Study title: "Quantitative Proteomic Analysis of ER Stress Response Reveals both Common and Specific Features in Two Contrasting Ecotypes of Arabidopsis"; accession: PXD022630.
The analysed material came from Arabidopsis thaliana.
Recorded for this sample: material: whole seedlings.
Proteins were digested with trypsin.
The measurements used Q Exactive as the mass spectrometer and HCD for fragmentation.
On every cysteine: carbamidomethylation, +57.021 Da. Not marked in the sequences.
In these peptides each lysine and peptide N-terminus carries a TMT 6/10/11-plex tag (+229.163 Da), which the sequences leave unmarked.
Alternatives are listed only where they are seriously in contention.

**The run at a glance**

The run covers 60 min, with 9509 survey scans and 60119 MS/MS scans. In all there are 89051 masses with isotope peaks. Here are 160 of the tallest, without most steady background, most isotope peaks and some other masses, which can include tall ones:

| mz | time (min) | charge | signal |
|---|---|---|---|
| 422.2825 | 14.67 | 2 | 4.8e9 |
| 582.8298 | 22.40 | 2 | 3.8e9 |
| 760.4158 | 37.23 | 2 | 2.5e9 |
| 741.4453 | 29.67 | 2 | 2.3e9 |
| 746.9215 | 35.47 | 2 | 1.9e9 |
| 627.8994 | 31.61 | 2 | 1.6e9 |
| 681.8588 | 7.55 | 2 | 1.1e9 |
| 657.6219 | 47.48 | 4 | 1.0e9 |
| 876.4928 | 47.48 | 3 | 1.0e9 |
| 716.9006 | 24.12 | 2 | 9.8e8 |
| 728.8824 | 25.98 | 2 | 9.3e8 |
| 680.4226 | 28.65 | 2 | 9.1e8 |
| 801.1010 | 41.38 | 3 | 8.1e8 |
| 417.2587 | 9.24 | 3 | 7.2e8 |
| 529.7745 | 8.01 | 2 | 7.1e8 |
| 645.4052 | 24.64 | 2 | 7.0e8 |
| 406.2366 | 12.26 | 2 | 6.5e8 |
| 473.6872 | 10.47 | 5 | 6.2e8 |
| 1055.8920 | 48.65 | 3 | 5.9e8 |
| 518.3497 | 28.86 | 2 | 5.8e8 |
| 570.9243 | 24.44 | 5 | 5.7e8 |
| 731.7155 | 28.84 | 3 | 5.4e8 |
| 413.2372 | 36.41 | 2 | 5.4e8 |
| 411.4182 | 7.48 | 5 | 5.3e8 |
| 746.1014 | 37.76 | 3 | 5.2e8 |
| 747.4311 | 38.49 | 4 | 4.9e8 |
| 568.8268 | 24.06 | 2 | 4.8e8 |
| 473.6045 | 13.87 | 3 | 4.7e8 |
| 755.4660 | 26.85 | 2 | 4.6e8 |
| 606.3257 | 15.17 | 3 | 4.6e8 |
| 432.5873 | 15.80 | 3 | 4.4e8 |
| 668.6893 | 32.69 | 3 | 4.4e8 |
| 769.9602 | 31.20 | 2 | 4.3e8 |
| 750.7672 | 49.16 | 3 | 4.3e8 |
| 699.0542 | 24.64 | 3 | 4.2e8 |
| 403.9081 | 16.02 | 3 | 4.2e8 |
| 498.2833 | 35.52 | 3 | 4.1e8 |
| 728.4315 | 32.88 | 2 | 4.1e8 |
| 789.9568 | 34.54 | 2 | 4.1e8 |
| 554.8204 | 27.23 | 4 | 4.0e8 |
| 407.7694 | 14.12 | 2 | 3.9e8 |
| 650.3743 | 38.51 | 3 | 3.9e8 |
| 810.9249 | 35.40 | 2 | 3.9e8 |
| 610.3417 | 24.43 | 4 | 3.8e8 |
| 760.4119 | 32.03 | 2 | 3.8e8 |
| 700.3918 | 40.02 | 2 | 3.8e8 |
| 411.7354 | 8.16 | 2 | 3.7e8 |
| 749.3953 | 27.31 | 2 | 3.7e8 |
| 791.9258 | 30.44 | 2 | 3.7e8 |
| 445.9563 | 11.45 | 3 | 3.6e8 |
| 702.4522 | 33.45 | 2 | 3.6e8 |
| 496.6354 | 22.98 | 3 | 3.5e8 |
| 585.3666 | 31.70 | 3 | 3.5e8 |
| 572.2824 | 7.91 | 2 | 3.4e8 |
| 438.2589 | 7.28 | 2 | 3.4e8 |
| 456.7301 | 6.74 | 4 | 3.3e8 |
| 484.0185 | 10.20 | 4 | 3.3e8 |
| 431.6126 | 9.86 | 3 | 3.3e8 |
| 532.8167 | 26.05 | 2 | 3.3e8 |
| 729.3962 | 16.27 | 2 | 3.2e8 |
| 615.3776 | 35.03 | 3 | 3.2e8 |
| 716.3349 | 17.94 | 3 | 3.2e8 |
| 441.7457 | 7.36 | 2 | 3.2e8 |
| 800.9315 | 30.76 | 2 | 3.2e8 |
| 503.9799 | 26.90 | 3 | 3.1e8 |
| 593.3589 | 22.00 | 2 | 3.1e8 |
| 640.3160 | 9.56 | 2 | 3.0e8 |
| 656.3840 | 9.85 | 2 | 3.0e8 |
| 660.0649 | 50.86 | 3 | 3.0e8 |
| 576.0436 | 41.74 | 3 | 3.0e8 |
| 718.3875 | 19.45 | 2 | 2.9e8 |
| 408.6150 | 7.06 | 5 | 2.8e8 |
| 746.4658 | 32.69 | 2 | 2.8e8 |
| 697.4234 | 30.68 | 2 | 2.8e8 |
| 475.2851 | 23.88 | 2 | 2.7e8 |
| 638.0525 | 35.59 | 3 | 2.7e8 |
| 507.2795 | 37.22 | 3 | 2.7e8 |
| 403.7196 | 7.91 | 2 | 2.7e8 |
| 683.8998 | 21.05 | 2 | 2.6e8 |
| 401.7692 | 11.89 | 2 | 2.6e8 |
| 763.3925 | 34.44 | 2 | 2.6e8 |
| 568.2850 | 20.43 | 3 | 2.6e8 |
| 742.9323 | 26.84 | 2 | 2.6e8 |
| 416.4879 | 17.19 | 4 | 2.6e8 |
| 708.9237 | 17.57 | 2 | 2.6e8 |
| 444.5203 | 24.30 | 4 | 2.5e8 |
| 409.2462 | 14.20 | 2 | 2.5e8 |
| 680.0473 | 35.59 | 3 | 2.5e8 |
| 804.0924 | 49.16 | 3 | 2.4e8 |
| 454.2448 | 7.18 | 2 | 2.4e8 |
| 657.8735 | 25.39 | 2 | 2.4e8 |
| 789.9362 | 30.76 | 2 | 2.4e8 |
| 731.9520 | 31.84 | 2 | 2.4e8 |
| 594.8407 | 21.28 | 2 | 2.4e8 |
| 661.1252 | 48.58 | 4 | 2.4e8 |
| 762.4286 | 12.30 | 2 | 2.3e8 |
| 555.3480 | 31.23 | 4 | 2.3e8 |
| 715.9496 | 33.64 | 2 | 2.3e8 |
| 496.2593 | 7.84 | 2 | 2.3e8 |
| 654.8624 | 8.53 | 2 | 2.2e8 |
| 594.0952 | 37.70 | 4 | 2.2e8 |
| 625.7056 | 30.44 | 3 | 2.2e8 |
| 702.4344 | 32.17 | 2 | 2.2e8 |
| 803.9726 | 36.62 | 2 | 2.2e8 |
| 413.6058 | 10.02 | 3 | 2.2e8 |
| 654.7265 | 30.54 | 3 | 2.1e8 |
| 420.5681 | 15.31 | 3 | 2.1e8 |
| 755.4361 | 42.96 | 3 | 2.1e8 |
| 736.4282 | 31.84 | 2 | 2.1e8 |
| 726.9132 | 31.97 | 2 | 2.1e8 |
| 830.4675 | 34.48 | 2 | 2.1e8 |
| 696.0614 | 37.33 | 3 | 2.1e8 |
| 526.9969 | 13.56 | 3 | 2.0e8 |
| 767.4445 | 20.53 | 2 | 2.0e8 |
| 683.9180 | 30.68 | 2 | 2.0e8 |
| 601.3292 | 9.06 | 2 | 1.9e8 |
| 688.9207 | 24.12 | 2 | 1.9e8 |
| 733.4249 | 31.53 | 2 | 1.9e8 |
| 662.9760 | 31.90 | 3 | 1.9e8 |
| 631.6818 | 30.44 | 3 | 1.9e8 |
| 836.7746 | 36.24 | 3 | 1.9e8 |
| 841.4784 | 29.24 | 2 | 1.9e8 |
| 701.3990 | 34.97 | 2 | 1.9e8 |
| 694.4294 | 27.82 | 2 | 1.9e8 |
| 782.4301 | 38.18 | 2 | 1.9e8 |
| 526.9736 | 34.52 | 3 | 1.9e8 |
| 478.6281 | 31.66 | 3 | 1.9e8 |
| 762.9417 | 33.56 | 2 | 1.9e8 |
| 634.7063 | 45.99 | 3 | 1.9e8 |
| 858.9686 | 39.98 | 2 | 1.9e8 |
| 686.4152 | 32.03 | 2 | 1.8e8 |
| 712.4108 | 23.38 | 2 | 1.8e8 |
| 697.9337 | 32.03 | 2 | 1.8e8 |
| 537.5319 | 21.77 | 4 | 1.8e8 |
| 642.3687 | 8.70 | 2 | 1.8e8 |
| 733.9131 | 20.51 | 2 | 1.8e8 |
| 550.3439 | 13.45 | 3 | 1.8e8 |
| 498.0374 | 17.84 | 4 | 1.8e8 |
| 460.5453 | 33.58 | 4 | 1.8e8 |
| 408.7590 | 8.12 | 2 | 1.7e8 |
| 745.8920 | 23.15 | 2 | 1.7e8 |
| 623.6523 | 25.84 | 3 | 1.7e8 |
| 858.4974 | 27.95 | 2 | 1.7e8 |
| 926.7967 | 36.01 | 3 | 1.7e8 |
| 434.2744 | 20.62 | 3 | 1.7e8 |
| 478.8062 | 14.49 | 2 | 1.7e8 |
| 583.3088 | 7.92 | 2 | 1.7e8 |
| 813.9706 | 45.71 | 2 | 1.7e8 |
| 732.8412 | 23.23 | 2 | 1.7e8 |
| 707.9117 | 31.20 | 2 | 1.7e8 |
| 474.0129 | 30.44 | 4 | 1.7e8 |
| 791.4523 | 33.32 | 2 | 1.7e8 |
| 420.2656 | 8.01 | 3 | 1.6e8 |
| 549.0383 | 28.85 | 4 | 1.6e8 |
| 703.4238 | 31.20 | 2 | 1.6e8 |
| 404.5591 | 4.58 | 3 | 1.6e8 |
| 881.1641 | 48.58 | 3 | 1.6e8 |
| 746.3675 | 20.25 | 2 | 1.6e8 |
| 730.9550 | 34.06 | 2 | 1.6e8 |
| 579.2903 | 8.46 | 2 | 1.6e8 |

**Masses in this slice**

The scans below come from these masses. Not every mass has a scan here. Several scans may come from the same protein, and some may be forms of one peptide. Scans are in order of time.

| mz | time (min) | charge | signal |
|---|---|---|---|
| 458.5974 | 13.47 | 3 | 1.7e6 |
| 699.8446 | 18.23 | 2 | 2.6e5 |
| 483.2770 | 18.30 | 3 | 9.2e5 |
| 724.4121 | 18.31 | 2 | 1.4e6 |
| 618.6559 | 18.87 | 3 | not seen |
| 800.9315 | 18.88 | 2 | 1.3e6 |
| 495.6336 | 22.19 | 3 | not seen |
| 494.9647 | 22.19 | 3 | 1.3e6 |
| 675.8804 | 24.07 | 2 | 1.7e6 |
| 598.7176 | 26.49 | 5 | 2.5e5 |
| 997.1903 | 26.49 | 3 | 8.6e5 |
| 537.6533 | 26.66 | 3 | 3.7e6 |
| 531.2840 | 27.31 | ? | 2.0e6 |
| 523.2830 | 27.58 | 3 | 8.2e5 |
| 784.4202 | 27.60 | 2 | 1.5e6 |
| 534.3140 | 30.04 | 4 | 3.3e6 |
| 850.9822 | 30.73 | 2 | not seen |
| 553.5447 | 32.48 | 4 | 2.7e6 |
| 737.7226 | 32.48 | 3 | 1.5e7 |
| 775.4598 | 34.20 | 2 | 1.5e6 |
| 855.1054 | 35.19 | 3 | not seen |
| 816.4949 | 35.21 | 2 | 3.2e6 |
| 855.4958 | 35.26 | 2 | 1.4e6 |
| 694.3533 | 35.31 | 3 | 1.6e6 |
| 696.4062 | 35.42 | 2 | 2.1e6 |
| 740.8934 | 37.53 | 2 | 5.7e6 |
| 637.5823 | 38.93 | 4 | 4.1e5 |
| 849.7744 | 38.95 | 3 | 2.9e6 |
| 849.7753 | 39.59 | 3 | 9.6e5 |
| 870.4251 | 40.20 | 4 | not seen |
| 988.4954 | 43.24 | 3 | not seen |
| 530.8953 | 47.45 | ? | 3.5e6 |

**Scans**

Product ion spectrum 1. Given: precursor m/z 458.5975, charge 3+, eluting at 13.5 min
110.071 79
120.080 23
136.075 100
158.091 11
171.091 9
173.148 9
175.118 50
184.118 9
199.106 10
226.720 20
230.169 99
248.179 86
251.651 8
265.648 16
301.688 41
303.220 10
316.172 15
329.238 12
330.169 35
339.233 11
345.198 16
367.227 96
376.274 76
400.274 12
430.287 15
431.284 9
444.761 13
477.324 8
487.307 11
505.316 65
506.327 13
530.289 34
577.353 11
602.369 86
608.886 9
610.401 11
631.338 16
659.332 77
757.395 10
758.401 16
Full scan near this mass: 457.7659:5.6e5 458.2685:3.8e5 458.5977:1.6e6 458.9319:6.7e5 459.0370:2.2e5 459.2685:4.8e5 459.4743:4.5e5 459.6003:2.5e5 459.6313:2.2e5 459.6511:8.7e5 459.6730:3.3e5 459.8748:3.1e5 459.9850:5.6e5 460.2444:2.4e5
Potential peptides:
#1 HYELPEK [confident]
Peak annotations:
- 110.071: H immonium
- 136.075: Y immonium
- 184.118: b1++
- 230.169: tag ion
- 265.648: b2++
- 301.688: y3++
- 330.169: b3++
- 339.233: a1
- 367.227: b1
- 376.274: y1
- 487.307: y2-H2O
- 505.316: y2
- 506.327: y2 M+1
- 530.289: b2
- 602.369: y3
- 631.338: a3
- 659.332: b3

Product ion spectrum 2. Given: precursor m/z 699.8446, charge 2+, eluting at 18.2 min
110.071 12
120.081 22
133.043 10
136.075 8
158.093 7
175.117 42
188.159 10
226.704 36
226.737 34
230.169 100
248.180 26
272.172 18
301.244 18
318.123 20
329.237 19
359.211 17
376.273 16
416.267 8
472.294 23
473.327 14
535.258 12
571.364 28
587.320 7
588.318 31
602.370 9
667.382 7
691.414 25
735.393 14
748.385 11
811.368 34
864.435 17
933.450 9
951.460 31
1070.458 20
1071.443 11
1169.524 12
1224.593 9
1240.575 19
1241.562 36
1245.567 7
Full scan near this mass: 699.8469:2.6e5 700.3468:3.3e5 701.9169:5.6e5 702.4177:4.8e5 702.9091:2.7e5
Potential peptides:
#1 VSGDFESICR [confident]
Peak annotations:
- 120.081: F immonium
- 133.043: C(cam) immonium
- 158.093: y1-NH3
- 175.117: y1
- 230.169: tag ion
- 301.244: a1
- 318.123: y2-NH3
- 329.237: b1
- 416.267: b2
- 535.258: y4
- 588.318: b4
- 735.393: b5
- 811.368: y6
- 864.435: b6
- 933.450: b7-H2O
- 951.460: b7
- 1070.458: y9
- 1224.593: b9

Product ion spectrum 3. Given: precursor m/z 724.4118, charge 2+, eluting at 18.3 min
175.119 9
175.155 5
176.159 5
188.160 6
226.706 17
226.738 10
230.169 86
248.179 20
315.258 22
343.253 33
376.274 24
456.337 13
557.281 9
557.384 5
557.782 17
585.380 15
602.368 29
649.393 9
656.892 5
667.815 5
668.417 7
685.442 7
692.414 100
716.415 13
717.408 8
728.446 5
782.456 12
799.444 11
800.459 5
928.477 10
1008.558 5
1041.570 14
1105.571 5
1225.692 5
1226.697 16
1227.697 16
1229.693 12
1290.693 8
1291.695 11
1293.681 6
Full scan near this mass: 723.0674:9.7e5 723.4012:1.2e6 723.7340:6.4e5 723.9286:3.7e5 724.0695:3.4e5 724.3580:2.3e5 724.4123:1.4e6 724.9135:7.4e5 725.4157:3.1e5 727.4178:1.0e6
Potential peptides:
#1 ILEM[Oxidation]NPEK [confident]
Peak annotations:
- 230.169: tag ion
- 315.258: a1
- 343.253: b1
- 376.274: y1
- 456.337: b2
- 557.384: a3
- 585.380: b3
- 602.368: y3
- 668.417: b4-CH4SO
- 692.414: precursor-CH4SO++
- 716.415: y4
- 717.408: y4 M+1
- 782.456: b5-CH4SO
- 799.444: y5-CH4SO
- 800.459: y5-CH4SO M+1
- 928.477: y6-CH4SO
- 1008.558: b7-CH4SO
- 1041.570: y7-CH4SO
- 1105.571: y7

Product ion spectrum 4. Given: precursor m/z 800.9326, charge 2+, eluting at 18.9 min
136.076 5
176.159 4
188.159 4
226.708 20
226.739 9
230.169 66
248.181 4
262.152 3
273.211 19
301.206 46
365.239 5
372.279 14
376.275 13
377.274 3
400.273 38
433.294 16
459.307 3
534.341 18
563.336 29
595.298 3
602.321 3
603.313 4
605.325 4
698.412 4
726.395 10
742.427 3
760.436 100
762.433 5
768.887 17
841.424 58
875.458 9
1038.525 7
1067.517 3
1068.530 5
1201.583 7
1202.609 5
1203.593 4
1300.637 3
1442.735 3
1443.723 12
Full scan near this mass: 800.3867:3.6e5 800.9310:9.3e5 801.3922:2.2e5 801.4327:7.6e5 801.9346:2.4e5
Potential peptides:
#1 AVYYDPETGK [confident]
Peak annotations:
- 136.076: Y immonium
- 230.169: tag ion
- 273.211: a1
- 301.206: b1
- 372.279: a2
- 376.275: y1
- 377.274: y1 M+1
- 400.273: b2
- 433.294: y2
- 534.341: y3
- 563.336: b3
- 698.412: a4
- 726.395: b4
- 742.427: y5-H2O
- 760.436: y5
- 841.424: b5
- 875.458: y6
- 1038.525: y7
- 1067.517: b7
- 1201.583: y8

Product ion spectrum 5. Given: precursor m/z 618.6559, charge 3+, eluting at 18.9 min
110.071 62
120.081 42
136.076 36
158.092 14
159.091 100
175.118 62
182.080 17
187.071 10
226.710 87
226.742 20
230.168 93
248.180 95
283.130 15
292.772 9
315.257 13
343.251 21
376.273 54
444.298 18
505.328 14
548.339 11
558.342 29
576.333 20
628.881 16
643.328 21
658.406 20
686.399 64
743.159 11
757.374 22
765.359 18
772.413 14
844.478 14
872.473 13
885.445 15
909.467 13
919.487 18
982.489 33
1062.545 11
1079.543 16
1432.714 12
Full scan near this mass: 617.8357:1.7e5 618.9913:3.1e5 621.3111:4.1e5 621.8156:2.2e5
Potential peptides:
#1 LTNQWPQNPSHFR [confident]
Peak annotations:
- 110.071: H immonium
- 120.081: F immonium
- 158.092: y1-NH3
- 159.091: W immonium
- 175.118: y1
- 230.168: tag ion
- 315.257: a1
- 343.251: b1
- 444.298: b2
- 558.342: b3
- 643.328: y5
- 658.406: a4
- 686.399: b4
- 757.374: y6
- 844.478: a5
- 872.473: b5
- 885.445: y7
- 982.489: y8

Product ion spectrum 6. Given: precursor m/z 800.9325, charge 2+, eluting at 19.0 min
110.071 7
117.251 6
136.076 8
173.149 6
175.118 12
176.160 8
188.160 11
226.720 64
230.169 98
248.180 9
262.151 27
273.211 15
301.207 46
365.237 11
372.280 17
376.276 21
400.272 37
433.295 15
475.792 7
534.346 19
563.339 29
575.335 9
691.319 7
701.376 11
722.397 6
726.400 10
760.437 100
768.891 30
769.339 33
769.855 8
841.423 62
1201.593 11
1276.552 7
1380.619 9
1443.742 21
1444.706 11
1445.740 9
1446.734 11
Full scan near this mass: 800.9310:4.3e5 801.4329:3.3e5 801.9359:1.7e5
Same precursor as scan 4 and at about the same time. The peaks in common include that scan's b3, b4, b5, y1, y2, y3, y5 and y8.
Potential peptides:
#1 AVYYDPETGK [confident]
Peak annotations:
- 136.076: Y immonium
- 230.169: tag ion
- 273.211: a1
- 301.207: b1
- 372.280: a2
- 376.276: y1
- 400.272: b2
- 433.295: y2
- 534.346: y3
- 563.339: b3
- 726.400: b4
- 760.437: y5
- 841.423: b5
- 1201.593: y8

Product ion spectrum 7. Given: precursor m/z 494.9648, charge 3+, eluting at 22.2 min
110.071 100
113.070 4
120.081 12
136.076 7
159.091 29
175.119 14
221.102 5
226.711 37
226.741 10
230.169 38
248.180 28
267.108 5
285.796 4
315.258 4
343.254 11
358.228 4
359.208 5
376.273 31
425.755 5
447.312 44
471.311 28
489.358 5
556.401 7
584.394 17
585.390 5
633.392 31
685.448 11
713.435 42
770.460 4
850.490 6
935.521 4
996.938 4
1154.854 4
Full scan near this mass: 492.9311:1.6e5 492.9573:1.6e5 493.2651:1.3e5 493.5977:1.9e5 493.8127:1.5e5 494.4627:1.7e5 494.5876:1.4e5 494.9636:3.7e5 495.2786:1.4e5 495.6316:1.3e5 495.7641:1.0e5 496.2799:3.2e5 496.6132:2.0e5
Potential peptides:
#1 IQIEHWAK [confident]
Peak annotations:
- 110.071: H immonium
- 159.091: W immonium
- 230.169: tag ion
- 267.108: EH internal
- 315.258: a1
- 343.254: b1
- 376.273: y1
- 425.755: b5++
- 447.312: y2
- 471.311: b2
- 556.401: a3
- 584.394: b3
- 585.390: b3 M+1
- 633.392: y3
- 685.448: a4
- 713.435: b4
- 770.460: y4
- 850.490: b5

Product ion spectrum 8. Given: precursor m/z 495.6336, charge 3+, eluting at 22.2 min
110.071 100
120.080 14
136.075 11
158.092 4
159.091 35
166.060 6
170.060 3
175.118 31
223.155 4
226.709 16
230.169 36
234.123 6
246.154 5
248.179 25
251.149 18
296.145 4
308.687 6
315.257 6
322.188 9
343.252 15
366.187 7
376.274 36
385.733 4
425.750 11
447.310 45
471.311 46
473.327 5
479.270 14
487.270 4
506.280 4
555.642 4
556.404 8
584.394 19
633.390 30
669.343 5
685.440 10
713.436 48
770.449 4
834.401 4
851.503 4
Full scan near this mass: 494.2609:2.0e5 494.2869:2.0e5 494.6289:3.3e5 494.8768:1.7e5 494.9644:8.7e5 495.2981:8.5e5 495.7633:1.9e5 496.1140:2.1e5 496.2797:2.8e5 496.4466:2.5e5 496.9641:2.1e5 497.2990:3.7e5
Potential peptides:
#1 IQIEHWAK selected as M+2 [confident]
Peak annotations:
- 110.071: H immonium
- 159.091: W immonium
- 230.169: tag ion
- 308.687: y3-NH3++
- 315.257: a1
- 343.252: b1
- 376.274: y1
- 425.750: b5++
- 447.310: y2
- 471.311: b2
- 556.404: a3
- 584.394: b3
- 633.390: y3
- 685.440: a4
- 713.436: b4
- 770.449: y4

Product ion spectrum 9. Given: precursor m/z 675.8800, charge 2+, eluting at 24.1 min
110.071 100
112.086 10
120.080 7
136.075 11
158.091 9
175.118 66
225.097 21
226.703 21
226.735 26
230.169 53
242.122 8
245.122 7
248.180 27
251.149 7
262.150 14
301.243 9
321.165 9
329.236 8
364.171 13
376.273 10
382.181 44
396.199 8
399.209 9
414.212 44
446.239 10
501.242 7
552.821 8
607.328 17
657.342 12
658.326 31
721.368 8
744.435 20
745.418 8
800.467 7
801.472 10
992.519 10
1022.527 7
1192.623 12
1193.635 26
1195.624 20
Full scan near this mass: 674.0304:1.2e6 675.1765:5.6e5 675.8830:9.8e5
Potential peptides:
#1 VYDLSQGLAR [probable]
Peak annotations:
- 112.086: R-NH3 immonium
- 136.075: Y immonium
- 158.091: y1-NH3
- 175.118: y1
- 230.169: tag ion
- 301.243: a1
- 329.236: b1
- 607.328: b3
- 744.435: y7
- 992.519: b7
- 1022.527: y9

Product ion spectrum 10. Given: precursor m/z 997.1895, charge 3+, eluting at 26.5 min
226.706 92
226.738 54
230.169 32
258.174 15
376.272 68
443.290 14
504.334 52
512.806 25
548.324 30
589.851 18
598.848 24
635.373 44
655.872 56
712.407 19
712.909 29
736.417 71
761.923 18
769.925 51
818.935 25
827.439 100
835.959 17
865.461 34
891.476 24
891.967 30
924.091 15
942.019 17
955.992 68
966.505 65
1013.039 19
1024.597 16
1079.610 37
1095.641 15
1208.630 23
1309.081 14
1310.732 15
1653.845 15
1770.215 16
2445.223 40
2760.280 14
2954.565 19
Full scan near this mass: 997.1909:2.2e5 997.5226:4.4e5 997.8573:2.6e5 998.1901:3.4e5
Potential peptides:
#1 GRPAQTLAATNLDDQELTETMQK [confident]
Peak annotations:
- 230.169: tag ion
- 376.272: y1
- 443.290: b2
- 504.334: y2
- 512.806: b8++
- 548.324: b9++
- 589.851: b10-H2O++
- 598.848: b10++
- 635.373: y3
- 655.872: b11++
- 712.407: b12++
- 712.909: b12++ M+1
- 736.417: y4
- 769.925: b13++
- 818.935: b14-NH3++
- 827.439: b14++
- 865.461: y5
- 891.476: b15++
- 891.967: b15++ M+1
- 955.992: b16++
- 966.505: y6
- 1024.597: b8
- 1095.641: b9
- 1208.630: y8
- 1310.732: b11
- 1653.845: b14

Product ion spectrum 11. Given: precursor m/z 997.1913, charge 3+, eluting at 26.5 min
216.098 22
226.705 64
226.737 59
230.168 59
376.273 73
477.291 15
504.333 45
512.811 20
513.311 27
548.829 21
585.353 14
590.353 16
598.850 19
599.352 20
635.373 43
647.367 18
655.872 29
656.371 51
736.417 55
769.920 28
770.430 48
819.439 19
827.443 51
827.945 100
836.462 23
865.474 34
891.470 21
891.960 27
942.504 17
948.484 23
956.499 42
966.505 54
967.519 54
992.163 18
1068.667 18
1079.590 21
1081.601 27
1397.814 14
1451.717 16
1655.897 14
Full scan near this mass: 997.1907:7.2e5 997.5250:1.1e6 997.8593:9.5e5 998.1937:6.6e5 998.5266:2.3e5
The same precursor as scan 10 and at about the same time. The peaks in common include scan 10's b14++, b15++, y1, y2, y3, y4, y5 and y6.
Potential peptides:
#1 GRPAQTLAATNLDDQELTETMQK [confident]
Peak annotations:
- 216.098: TN internal
- 230.168: tag ion
- 376.273: y1
- 477.291: b7++
- 504.333: y2
- 512.811: b8++
- 598.850: b10++
- 599.352: b10++ M+1
- 635.373: y3
- 647.367: b11-NH3++
- 655.872: b11++
- 736.417: y4
- 769.920: b13++
- 770.430: b13++ M+1
- 827.443: b14++
- 827.945: b14++ M+1
- 865.474: y5
- 891.470: b15++
- 891.960: b15++ M+1
- 948.484: y6-H2O
- 966.505: y6
- 967.519: y6 M+1
- 1079.590: y7
- 1451.717: y10

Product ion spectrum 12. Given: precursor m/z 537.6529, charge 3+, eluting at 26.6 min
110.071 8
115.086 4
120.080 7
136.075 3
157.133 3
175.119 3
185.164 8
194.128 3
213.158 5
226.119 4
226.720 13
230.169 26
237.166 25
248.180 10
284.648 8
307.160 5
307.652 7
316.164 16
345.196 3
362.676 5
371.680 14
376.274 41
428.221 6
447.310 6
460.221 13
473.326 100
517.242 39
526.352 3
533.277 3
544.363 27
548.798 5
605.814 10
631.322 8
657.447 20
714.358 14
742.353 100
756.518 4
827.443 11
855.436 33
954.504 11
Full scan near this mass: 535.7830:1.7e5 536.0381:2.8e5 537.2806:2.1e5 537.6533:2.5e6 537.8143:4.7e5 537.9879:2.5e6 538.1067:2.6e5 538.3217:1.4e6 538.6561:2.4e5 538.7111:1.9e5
Potential peptides:
#1 DDGPQIVIAPK [confident]
Peak annotations:
- 185.164: IV-CO internal
- 213.158: IV internal
- 226.119: PQ internal
- 230.169: tag ion
- 237.166: y2++
- 345.196: b1
- 376.274: y1
- 460.221: b2
- 473.326: y2
- 517.242: b3
- 526.352: y3-H2O
- 544.363: y3
- 657.447: y4
- 714.358: a5
- 742.353: b5
- 756.518: y5
- 827.443: a6
- 855.436: b6
- 954.504: b7

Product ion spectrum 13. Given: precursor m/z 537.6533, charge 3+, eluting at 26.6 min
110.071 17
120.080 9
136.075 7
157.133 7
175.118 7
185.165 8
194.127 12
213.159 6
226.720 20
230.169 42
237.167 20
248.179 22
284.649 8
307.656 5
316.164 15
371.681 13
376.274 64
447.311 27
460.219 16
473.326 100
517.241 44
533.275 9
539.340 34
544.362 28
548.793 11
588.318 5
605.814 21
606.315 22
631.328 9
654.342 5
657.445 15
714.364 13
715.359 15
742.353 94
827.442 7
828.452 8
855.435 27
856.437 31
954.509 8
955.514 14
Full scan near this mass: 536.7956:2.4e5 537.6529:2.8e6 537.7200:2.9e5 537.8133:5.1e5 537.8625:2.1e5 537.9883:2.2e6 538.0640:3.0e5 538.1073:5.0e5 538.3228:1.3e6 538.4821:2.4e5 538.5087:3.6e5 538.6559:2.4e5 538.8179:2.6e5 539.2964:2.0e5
The same precursor as scan 12 and at about the same time. Shared peaks include scan 12's b5, b6, b7, y1, y2, y2++, y3 and y4.
Potential peptides:
#1 DDGPQIVIAPK [confident]
Peak annotations:
- 185.165: IV-CO internal
- 213.159: IV internal
- 230.169: tag ion
- 237.167: y2++
- 376.274: y1
- 460.219: b2
- 473.326: y2
- 517.241: b3
- 539.340: y8-NH3++
- 544.362: y3
- 657.445: y4
- 714.364: a5
- 742.353: b5
- 827.442: a6
- 855.435: b6
- 954.509: b7

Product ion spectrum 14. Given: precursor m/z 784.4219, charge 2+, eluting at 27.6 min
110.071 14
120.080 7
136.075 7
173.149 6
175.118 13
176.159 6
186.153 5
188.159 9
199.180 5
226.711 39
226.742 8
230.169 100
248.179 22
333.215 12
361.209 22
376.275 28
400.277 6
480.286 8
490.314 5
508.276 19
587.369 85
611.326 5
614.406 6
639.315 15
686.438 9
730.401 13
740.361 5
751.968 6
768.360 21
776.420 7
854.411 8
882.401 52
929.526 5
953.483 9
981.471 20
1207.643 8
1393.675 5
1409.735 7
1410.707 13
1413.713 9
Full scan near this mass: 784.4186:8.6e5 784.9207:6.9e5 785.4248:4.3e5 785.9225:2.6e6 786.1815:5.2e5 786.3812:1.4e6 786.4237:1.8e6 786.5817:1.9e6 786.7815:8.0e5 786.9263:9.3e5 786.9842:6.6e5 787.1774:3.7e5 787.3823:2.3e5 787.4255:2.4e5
Potential peptides:
#1 MFMENVPNK [confident]
Peak annotations:
- 120.080: F immonium
- 230.169: tag ion
- 333.215: a1
- 361.209: b1
- 376.275: y1
- 480.286: a2
- 490.314: y2
- 508.276: b2
- 587.369: y3
- 611.326: a3
- 639.315: b3
- 686.438: y4
- 740.361: a4
- 768.360: b4
- 854.411: a5
- 882.401: b5
- 929.526: y6
- 953.483: a6
- 981.471: b6
- 1207.643: y8

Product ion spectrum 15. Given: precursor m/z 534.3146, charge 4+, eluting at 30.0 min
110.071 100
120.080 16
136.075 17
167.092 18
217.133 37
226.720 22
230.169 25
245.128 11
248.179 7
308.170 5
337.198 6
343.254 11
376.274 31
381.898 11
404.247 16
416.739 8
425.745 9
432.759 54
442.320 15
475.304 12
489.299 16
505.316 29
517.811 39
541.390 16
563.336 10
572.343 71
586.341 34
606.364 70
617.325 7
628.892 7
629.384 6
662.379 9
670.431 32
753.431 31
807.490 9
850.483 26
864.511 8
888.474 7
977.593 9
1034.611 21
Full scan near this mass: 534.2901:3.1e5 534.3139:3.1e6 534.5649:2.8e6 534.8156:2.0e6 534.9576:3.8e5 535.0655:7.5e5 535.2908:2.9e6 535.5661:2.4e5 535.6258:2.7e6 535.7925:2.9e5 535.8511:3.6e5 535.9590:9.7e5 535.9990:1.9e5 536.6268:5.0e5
Potential peptides:
#1 LVVEHGLGHLPFTEK [confident]
Peak annotations:
- 110.071: H immonium
- 120.080: F immonium
- 217.133: PF-CO internal
- 230.169: tag ion
- 245.128: PF internal
- 308.170: HGL internal
- 343.254: b1
- 376.274: y1
- 404.247: b5++
- 416.739: y5-H2O++
- 425.745: y5++
- 432.759: b6++
- 442.320: b2
- 489.299: b7++
- 505.316: y2
- 517.811: b8++
- 541.390: b3
- 586.341: b9++
- 606.364: y3
- 670.431: b4
- 753.431: y4
- 807.490: b5
- 850.483: y5
- 864.511: b6
- 977.593: b7
- 1034.611: b8

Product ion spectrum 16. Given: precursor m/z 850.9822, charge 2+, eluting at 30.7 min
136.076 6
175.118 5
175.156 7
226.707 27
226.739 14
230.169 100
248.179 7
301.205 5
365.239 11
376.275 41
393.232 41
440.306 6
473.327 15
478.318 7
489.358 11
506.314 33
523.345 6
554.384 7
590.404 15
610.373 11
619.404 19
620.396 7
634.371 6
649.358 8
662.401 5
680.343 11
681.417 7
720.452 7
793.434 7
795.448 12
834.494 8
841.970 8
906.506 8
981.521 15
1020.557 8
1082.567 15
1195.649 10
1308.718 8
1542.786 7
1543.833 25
Potential peptides:
#1 YLLTGENASFK [confident]
Peak annotations:
- 136.076: Y immonium
- 230.169: tag ion
- 365.239: a1
- 376.275: y1
- 393.232: b1
- 478.318: a2
- 506.314: b2
- 523.345: y2
- 610.373: y3
- 619.404: b3
- 681.417: y4
- 720.452: b4
- 795.448: y5
- 841.970: precursor-H2O++
- 906.506: b6
- 981.521: y7
- 1020.557: b7
- 1082.567: y8
- 1195.649: y9
- 1308.718: y10

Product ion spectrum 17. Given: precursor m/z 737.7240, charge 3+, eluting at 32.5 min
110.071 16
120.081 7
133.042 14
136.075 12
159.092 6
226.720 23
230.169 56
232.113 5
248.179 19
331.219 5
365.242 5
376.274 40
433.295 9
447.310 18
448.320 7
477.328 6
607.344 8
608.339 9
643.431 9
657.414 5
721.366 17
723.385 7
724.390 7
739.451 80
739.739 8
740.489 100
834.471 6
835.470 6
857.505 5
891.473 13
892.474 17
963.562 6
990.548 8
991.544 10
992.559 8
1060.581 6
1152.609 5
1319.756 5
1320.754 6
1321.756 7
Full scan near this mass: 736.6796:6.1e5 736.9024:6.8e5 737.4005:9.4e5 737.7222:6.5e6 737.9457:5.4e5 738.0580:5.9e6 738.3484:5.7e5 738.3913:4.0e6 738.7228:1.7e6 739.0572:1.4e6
Potential peptides:
#1 TFQDLGVCVVQQCAK [confident]
Peak annotations:
- 120.081: F immonium
- 133.042: C(cam) immonium
- 230.169: tag ion
- 331.219: b1
- 376.274: y1
- 447.310: y2
- 448.320: y2 M+1
- 607.344: y3
- 721.366: b4
- 834.471: b5
- 891.473: b6
- 990.548: b7
- 991.544: b7 M+1
- 992.559: b7 M+2

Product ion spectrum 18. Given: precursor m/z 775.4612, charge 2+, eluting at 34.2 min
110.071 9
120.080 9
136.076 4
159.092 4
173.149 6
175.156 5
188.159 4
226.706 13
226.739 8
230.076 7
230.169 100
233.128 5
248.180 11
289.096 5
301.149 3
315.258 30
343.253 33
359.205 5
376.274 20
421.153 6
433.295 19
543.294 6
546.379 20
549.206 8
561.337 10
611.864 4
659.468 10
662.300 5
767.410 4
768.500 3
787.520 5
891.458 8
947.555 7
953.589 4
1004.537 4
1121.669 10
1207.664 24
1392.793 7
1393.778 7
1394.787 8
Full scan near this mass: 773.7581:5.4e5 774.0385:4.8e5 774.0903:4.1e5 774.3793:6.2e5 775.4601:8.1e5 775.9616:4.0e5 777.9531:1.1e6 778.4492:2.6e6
Potential peptides:
#1 LPYCQILGK [confident]
Peak annotations:
- 136.076: Y immonium
- 230.169: tag ion
- 315.258: a1
- 343.253: b1
- 376.274: y1
- 421.153: PYC internal
- 433.295: y2
- 546.379: y3
- 549.206: PYCQ internal
- 659.468: y4
- 662.300: PYCQI internal
- 787.520: y5
- 891.458: b5
- 947.555: y6
- 1004.537: b6
- 1207.664: y8

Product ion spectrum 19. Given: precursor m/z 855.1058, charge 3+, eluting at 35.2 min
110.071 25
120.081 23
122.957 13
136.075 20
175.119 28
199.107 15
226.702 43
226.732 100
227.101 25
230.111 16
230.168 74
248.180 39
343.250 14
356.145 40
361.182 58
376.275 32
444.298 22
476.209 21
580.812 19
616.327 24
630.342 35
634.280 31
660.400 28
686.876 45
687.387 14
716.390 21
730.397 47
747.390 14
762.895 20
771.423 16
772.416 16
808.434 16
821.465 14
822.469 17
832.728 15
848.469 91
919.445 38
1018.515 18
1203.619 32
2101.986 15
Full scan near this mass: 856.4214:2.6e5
Potential peptides:
#1 AVM[Oxidation]ISTPEEITQVATISAN[Deamidated]GER [probable]
Peak annotations:
- 175.119: y1
- 230.168: tag ion
- 356.145: PEE internal
- 361.182: y3
- 476.209: y4
- 634.280: y6
- 660.400: b4
- 848.469: b6
- 919.445: y9
- 1018.515: y10
- 1203.619: b9

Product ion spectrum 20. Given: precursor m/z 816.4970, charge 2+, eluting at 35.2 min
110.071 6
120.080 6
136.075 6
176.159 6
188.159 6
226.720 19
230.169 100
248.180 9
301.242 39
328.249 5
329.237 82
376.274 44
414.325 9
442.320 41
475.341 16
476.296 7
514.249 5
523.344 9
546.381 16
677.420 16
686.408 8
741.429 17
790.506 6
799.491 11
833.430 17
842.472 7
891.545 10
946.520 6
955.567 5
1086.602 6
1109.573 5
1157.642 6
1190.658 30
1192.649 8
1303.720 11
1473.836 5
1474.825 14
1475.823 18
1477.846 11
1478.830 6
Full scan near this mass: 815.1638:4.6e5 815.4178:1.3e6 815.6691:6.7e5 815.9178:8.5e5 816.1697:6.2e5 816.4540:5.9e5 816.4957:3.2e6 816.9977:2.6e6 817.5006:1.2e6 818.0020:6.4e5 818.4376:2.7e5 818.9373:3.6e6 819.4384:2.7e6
Potential peptides:
#1 VLPSDTIMAVK [probable]
Peak annotations:
- 230.169: tag ion
- 301.242: a1
- 329.237: b1
- 376.274: y1
- 414.325: a2
- 442.320: b2
- 475.341: y2
- 514.249: PSDTI internal
- 546.381: y3
- 677.420: y4
- 741.429: b5
- 790.506: y5
- 842.472: b6
- 891.545: y6
- 955.567: b7
- 1086.602: b8
- 1157.642: b9
- 1190.658: y9

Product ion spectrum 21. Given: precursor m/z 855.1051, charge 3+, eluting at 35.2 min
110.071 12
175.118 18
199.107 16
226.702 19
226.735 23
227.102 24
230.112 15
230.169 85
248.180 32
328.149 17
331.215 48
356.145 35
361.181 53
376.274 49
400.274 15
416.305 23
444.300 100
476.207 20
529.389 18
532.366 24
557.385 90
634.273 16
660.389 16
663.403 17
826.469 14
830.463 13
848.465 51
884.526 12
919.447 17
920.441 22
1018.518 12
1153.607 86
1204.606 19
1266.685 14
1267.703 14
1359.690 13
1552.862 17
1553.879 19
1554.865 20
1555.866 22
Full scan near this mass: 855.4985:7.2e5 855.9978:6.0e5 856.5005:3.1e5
The same precursor as scan 19 and at about the same time. The peaks in common include that scan's b4, b6, y1, y3, y4, y6, y9 and y10.
Potential peptides:
#1 AVM[Oxidation]ISTPEEITQVATISAN[Deamidated]GER [probable]
Peak annotations:
- 175.118: y1
- 230.169: tag ion
- 328.149: TPE internal
- 356.145: PEE internal
- 361.181: y3
- 400.274: b2
- 476.207: y4
- 634.273: y6
- 660.389: b4
- 830.463: b6-H2O
- 848.465: b6
- 919.447: y9
- 1018.518: y10

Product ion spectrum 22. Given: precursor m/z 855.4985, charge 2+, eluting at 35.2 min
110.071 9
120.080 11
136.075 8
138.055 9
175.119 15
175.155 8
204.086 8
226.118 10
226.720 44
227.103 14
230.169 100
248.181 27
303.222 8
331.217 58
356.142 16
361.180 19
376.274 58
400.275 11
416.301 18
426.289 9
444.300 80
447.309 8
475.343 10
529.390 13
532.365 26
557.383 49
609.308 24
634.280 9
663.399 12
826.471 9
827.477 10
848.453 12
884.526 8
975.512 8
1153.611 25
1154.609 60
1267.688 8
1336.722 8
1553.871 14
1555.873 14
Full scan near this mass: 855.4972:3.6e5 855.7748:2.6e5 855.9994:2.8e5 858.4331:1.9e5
Potential peptides:
#1 TIIPTEYMGVK [confident]
Peak annotations:
- 136.075: Y immonium
- 230.169: tag ion
- 303.222: a1
- 331.217: b1
- 376.274: y1
- 416.301: a2
- 426.289: b2-H2O
- 444.300: b2
- 475.343: y2
- 529.390: a3
- 532.365: y3
- 557.383: b3
- 663.399: y4
- 826.471: y5
- 884.526: b6
- 1153.611: y8

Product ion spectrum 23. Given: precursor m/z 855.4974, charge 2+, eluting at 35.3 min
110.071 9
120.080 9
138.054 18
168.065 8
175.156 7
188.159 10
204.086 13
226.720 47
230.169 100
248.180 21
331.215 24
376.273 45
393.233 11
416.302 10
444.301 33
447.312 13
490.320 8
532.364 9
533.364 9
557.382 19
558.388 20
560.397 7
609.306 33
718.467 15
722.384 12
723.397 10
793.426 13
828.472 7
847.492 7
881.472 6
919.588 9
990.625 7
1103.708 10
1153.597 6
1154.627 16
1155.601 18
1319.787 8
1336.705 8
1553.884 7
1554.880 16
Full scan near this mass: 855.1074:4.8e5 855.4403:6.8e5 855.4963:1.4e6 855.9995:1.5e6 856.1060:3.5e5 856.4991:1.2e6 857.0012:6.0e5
Same precursor as scan 22 and at about the same time. The peaks in common include that scan's b1, b2, b3, y1, y3 and y8.
Potential peptides:
#1 TIIPTEYMGVK [confident]
Peak annotations:
- 230.169: tag ion
- 331.215: b1
- 376.273: y1
- 416.302: a2
- 444.301: b2
- 532.364: y3
- 557.382: b3
- 1153.597: y8

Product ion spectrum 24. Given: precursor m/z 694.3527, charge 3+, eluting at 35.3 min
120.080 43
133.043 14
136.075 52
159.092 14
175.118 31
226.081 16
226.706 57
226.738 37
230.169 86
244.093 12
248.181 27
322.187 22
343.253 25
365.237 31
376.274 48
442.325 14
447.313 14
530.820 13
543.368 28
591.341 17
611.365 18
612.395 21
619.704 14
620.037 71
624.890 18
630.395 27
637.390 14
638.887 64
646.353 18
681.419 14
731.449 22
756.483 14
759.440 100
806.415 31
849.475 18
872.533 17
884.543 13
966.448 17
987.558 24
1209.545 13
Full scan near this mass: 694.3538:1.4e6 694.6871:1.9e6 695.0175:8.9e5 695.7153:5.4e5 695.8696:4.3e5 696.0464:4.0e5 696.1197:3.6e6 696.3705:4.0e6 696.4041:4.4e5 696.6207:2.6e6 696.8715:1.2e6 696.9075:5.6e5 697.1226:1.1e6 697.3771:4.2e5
Potential peptides:
#1 IVTSEIDQCLNQEFR [confident]
Peak annotations:
- 120.080: F immonium
- 133.043: C(cam) immonium
- 175.118: y1
- 230.169: tag ion
- 322.187: y2
- 343.253: b1
- 442.325: b2
- 543.368: b3
- 612.395: b4-H2O
- 630.395: b4
- 731.449: a5
- 759.440: b5
- 806.415: y6
- 872.533: b6
- 966.448: y7
- 987.558: b7
- 1209.545: y9

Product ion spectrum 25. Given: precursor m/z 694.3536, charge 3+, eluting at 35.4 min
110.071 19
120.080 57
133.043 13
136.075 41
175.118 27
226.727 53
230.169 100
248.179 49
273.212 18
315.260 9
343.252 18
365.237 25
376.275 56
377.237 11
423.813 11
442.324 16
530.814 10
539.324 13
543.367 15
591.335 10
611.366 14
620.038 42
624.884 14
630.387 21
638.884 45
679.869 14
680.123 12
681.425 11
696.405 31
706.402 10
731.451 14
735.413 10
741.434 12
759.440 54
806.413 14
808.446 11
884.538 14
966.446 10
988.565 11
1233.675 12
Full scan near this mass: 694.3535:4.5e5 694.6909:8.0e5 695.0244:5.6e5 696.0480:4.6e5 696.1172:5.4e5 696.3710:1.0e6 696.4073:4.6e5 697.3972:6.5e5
Same precursor as scan 24 and at about the same time. The peaks in common include scan 24's b1, b2, b3, b5, y1, y6 and y7.
Potential peptides:
#1 IVTSEIDQCLNQEFR [confident]
Peak annotations:
- 120.080: F immonium
- 133.043: C(cam) immonium
- 175.118: y1
- 230.169: tag ion
- 315.260: a1
- 343.252: b1
- 442.324: b2
- 543.367: b3
- 731.451: a5
- 741.434: b5-H2O
- 759.440: b5
- 806.413: y6
- 966.446: y7

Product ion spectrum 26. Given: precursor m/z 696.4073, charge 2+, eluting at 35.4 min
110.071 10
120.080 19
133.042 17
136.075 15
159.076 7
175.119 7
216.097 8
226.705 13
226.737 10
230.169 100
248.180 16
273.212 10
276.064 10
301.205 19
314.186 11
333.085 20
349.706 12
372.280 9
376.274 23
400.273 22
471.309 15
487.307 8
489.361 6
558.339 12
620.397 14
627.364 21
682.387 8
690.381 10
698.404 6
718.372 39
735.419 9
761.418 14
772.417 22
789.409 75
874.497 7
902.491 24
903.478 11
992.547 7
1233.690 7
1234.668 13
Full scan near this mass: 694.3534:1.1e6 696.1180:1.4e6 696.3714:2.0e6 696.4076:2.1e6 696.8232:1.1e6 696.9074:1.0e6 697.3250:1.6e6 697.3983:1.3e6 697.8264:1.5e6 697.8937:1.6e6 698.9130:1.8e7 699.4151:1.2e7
Potential peptides:
#1 AVAWDMLK [confident]
Peak annotations:
- 230.169: tag ion
- 273.212: a1
- 301.205: b1
- 372.280: a2
- 376.274: y1
- 400.273: b2
- 471.309: b3
- 489.361: y2
- 620.397: y3
- 735.419: y4
- 772.417: b5
- 992.547: y6

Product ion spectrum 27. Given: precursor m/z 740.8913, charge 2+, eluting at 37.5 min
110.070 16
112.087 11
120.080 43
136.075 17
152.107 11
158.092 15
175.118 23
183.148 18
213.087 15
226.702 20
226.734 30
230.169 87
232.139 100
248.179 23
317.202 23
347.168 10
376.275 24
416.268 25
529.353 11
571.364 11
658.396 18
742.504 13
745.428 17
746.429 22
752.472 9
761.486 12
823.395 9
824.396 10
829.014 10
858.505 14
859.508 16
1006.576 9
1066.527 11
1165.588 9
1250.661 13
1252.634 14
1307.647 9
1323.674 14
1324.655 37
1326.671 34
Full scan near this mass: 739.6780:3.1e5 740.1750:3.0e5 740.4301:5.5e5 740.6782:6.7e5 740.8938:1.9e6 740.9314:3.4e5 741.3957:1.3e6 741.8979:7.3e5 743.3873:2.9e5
Potential peptides:
#1 SVIESLFEDGR [confident]
Peak annotations:
- 112.087: R-NH3 immonium
- 120.080: F immonium
- 158.092: y1-NH3
- 175.118: y1
- 230.169: tag ion
- 232.139: y2
- 317.202: b1
- 347.168: y3
- 416.268: b2
- 529.353: b3
- 658.396: b4
- 745.428: b5
- 823.395: y7
- 858.505: b6

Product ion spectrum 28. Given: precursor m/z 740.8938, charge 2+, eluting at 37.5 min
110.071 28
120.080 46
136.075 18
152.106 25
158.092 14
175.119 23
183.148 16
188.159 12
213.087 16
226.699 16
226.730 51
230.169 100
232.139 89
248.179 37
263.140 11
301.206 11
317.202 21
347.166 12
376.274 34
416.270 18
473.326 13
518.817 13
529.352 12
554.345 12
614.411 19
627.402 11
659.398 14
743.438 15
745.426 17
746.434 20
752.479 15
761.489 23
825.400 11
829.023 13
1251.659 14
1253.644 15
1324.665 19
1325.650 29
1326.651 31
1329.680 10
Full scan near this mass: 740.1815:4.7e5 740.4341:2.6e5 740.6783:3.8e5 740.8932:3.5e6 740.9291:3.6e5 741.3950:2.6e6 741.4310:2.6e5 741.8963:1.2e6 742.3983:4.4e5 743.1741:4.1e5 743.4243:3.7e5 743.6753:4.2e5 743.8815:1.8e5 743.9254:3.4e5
The same precursor as scan 27 and at about the same time. Recurring here: scan 27's b1, b2, b3, b5, y1, y2 and y3.
Potential peptides:
#1 SVIESLFEDGR [confident]
Peak annotations:
- 120.080: F immonium
- 158.092: y1-NH3
- 175.119: y1
- 230.169: tag ion
- 232.139: y2
- 317.202: b1
- 347.166: y3
- 416.270: b2
- 529.352: b3
- 745.426: b5

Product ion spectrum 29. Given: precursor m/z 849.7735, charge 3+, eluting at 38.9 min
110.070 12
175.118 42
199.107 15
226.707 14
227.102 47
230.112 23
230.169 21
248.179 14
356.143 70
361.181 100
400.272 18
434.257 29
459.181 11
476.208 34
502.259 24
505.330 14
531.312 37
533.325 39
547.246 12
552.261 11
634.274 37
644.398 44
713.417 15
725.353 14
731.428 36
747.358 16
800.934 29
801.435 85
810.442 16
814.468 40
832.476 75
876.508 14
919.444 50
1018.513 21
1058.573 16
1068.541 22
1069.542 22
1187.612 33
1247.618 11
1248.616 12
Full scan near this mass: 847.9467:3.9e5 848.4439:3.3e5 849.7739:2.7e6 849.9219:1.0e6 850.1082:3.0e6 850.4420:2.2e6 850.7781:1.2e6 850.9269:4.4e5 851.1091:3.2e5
Compared with scan 21, this peptide measures about 15.99 Da lighter. Recurring here: scan 21's b2, y1, y3, y4, y6, y9 and y10. Moved by the same mass: that scan's b4 to 644.398, b6 to 832.476.
Potential peptides:
#1 AVMISTPEEITQVATISAN[Deamidated]GER [confident]
Peak annotations:
- 175.118: y1
- 199.107: TP internal
- 227.102: PE internal
- 230.112: TQ internal
- 230.169: tag ion
- 356.143: PEE internal
- 361.181: y3
- 400.272: b2
- 459.181: y4-NH3
- 476.208: y4
- 531.312: b3
- 547.246: y5
- 634.274: y6
- 644.398: b4
- 713.417: b5-H2O
- 731.428: b5
- 747.358: y7
- 814.468: b6-H2O
- 832.476: b6
- 919.444: y9
- 1018.513: y10
- 1058.573: b8
- 1187.612: b9
- 1247.618: y12
- 1248.616: y12 M+1

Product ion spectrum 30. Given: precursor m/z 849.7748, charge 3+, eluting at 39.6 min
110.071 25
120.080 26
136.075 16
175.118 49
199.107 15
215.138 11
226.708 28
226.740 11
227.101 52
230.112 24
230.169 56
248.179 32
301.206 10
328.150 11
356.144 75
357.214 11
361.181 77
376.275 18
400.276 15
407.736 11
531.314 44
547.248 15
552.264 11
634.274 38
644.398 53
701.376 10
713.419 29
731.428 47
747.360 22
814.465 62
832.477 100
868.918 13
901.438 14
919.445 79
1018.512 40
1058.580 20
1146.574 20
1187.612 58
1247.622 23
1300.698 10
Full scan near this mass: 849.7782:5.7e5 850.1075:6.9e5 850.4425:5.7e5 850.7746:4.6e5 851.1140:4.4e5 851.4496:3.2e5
The same precursor as scan 29. Recurring here: that scan's y1, y3, y5, y6, y7, y9, y10 and y12.
Potential peptides:
#1 AVMISTPEEITQVATISAN[Deamidated]GER [confident]
Peak annotations:
- 175.118: y1
- 199.107: TP internal
- 215.138: IT internal
- 227.101: PE internal
- 230.112: TQ internal
- 230.169: tag ion
- 301.206: b1
- 328.150: TPE internal
- 356.144: PEE internal
- 361.181: y3
- 400.276: b2
- 531.314: b3
- 547.248: y5
- 634.274: y6
- 644.398: b4
- 713.419: b5-H2O
- 731.428: b5
- 747.360: y7
- 814.465: b6-H2O
- 832.477: b6
- 901.438: y9-H2O
- 919.445: y9
- 1018.512: y10
- 1058.580: b8
- 1146.574: y11
- 1187.612: b9
- 1247.622: y12
- 1300.698: b10

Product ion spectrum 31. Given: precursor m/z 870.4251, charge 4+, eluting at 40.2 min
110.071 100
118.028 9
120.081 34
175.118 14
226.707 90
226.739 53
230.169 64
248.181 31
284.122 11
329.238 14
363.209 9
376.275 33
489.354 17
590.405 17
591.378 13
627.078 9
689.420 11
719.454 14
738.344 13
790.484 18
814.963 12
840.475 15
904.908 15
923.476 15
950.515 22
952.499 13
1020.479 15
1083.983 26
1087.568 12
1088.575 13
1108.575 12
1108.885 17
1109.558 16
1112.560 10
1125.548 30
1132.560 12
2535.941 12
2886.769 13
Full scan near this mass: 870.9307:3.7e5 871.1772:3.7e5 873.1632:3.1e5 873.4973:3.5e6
Potential peptides:
#1 VQEYNFDHPDAFDTEQLLHCAETLK [probable]
Peak annotations:
- 110.071: H immonium
- 120.081: F immonium
- 230.169: tag ion
- 284.122: PDA internal
- 329.238: b1
- 376.275: y1
- 489.354: y2
- 590.405: y3
- 719.454: y4
- 790.484: y5
- 950.515: y6
- 1087.568: y7
- 1088.575: y7 M+1
- 1125.548: b7

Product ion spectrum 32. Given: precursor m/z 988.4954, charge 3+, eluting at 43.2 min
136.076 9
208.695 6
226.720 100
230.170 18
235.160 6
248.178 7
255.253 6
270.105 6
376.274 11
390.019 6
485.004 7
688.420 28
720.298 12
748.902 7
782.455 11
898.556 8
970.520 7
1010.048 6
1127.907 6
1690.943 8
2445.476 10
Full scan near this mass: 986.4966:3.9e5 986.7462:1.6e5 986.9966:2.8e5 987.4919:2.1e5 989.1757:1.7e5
Potential peptides: none found

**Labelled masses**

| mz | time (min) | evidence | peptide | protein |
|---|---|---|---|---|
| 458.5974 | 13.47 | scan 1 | HYELPEK | LACS3 |
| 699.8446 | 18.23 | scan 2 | VSGDFESICR | LACS3 |
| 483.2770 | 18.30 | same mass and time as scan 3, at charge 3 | ILEM[Oxidation]NPEK | HCF101 |
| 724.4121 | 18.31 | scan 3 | ILEM[Oxidation]NPEK | HCF101 |
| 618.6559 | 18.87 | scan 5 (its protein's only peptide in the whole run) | LTNQWPQNPSHFR | 2-oxoglutarate (2OG) and Fe(II)-dependent oxygenase superfamily protein (Q9LJ66) (rests on one peptide) |
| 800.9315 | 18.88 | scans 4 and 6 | AVYYDPETGK | RFNR2 |
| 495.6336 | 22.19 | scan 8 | IQIEHWAK selected as M+2 | LACS3 |
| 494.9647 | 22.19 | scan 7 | IQIEHWAK | LACS3 |
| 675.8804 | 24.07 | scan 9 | VYDLSQGLAR | PPPDE domain-containing protein (A0A178VIL3) |
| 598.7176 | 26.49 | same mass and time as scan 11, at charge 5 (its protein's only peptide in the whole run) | GRPAQTLAATNLDDQELTETMQK | 5'-nucleotidase domain-containing protein 4 (A0A654G9M2) (rests on one peptide) |
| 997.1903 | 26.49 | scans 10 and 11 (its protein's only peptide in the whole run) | GRPAQTLAATNLDDQELTETMQK | 5'-nucleotidase domain-containing protein 4 (A0A654G9M2) (rests on one peptide) |
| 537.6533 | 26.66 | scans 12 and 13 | DDGPQIVIAPK | PPPDE domain-containing protein (A0A178VIL3) |
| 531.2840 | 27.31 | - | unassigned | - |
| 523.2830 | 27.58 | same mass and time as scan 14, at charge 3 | MFMENVPNK | RFNR2 |
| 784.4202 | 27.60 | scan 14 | MFMENVPNK | RFNR2 |
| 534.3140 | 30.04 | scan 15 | LVVEHGLGHLPFTEK | UKL1 (or a close relative) |
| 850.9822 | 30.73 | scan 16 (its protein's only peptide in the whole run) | YLLTGENASFK | RNA helicase (A0A178US90) (rests on one peptide) |
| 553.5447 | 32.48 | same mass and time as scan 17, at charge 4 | TFQDLGVCVVQQCAK | HCF101 |
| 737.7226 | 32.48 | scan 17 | TFQDLGVCVVQQCAK | HCF101 |
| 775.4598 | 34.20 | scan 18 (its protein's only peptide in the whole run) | LPYCQILGK | tRNA-uridine aminocarboxypropyltransferase (A0A7G2FGA9) (rests on one peptide) |
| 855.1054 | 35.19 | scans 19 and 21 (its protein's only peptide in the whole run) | AVM[Oxidation]ISTPEEITQVATISAN[Deamidated]GER | At3g13860 (rests on one peptide) |
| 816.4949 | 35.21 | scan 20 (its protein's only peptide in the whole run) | VLPSDTIMAVK | RAD23B (rests on one peptide) |
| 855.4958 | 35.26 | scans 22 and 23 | TIIPTEYMGVK | HCF101 |
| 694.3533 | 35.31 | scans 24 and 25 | IVTSEIDQCLNQEFR | UKL1 |
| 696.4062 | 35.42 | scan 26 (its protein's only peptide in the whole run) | AVAWDMLK | LCMT1 (rests on one peptide) |
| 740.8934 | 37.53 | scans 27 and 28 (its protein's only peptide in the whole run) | SVIESLFEDGR | At2g37230 (rests on one peptide) |
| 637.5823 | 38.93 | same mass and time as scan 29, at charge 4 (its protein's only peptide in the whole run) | AVMISTPEEITQVATISAN[Deamidated]GER | At3g13860 (rests on one peptide) |
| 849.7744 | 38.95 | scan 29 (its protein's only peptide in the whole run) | AVMISTPEEITQVATISAN[Deamidated]GER | At3g13860 (rests on one peptide) |
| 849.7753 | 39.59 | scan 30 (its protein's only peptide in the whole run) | AVMISTPEEITQVATISAN[Deamidated]GER | At3g13860 (rests on one peptide) |
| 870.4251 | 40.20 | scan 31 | VQEYNFDHPDAFDTEQLLHCAETLK | UKL1 |
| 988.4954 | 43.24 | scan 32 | unassigned | - |
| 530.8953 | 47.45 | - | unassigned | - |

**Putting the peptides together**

- Scans 1, 2, 7 and 8: 3 peptides of Long chain acyl-CoA synthetase 3 (LACS3, Q9C7W4). These scans cover residues 214-220, 568-575 and 579-588 of its 665 residues.
- Scans 3, 17, 22 and 23: 3 peptides of Fe-S cluster assembly factor HCF101, chloroplastic (HCF101, Q6STH5). These scans cover residues 230-237, 239-249 and 407-421 of its 532 residues.
- Scans 4, 6 and 14: 2 peptides of Ferredoxin--NADP reductase, root isozyme 2, chloroplastic (RFNR2, Q9S9P8). These scans cover residues 182-191 and 253-261 of its 382 residues.
- Scans 9, 12 and 13: 2 peptides of PPPDE domain-containing protein (AXX17_At3g07000, A0A178VIL3). These scans cover residues 12-21 and 176-186 of its 265 residues.
- Scans 15, 24, 25 and 31: 3 peptides of Uridine/cytidine kinase UKL1, chloroplastic (UKL1, Q9FKS0). These scans cover residues 111-135, 311-325 and 452-466 of its 486 residues. 1 of the peptides could also come from a close relative.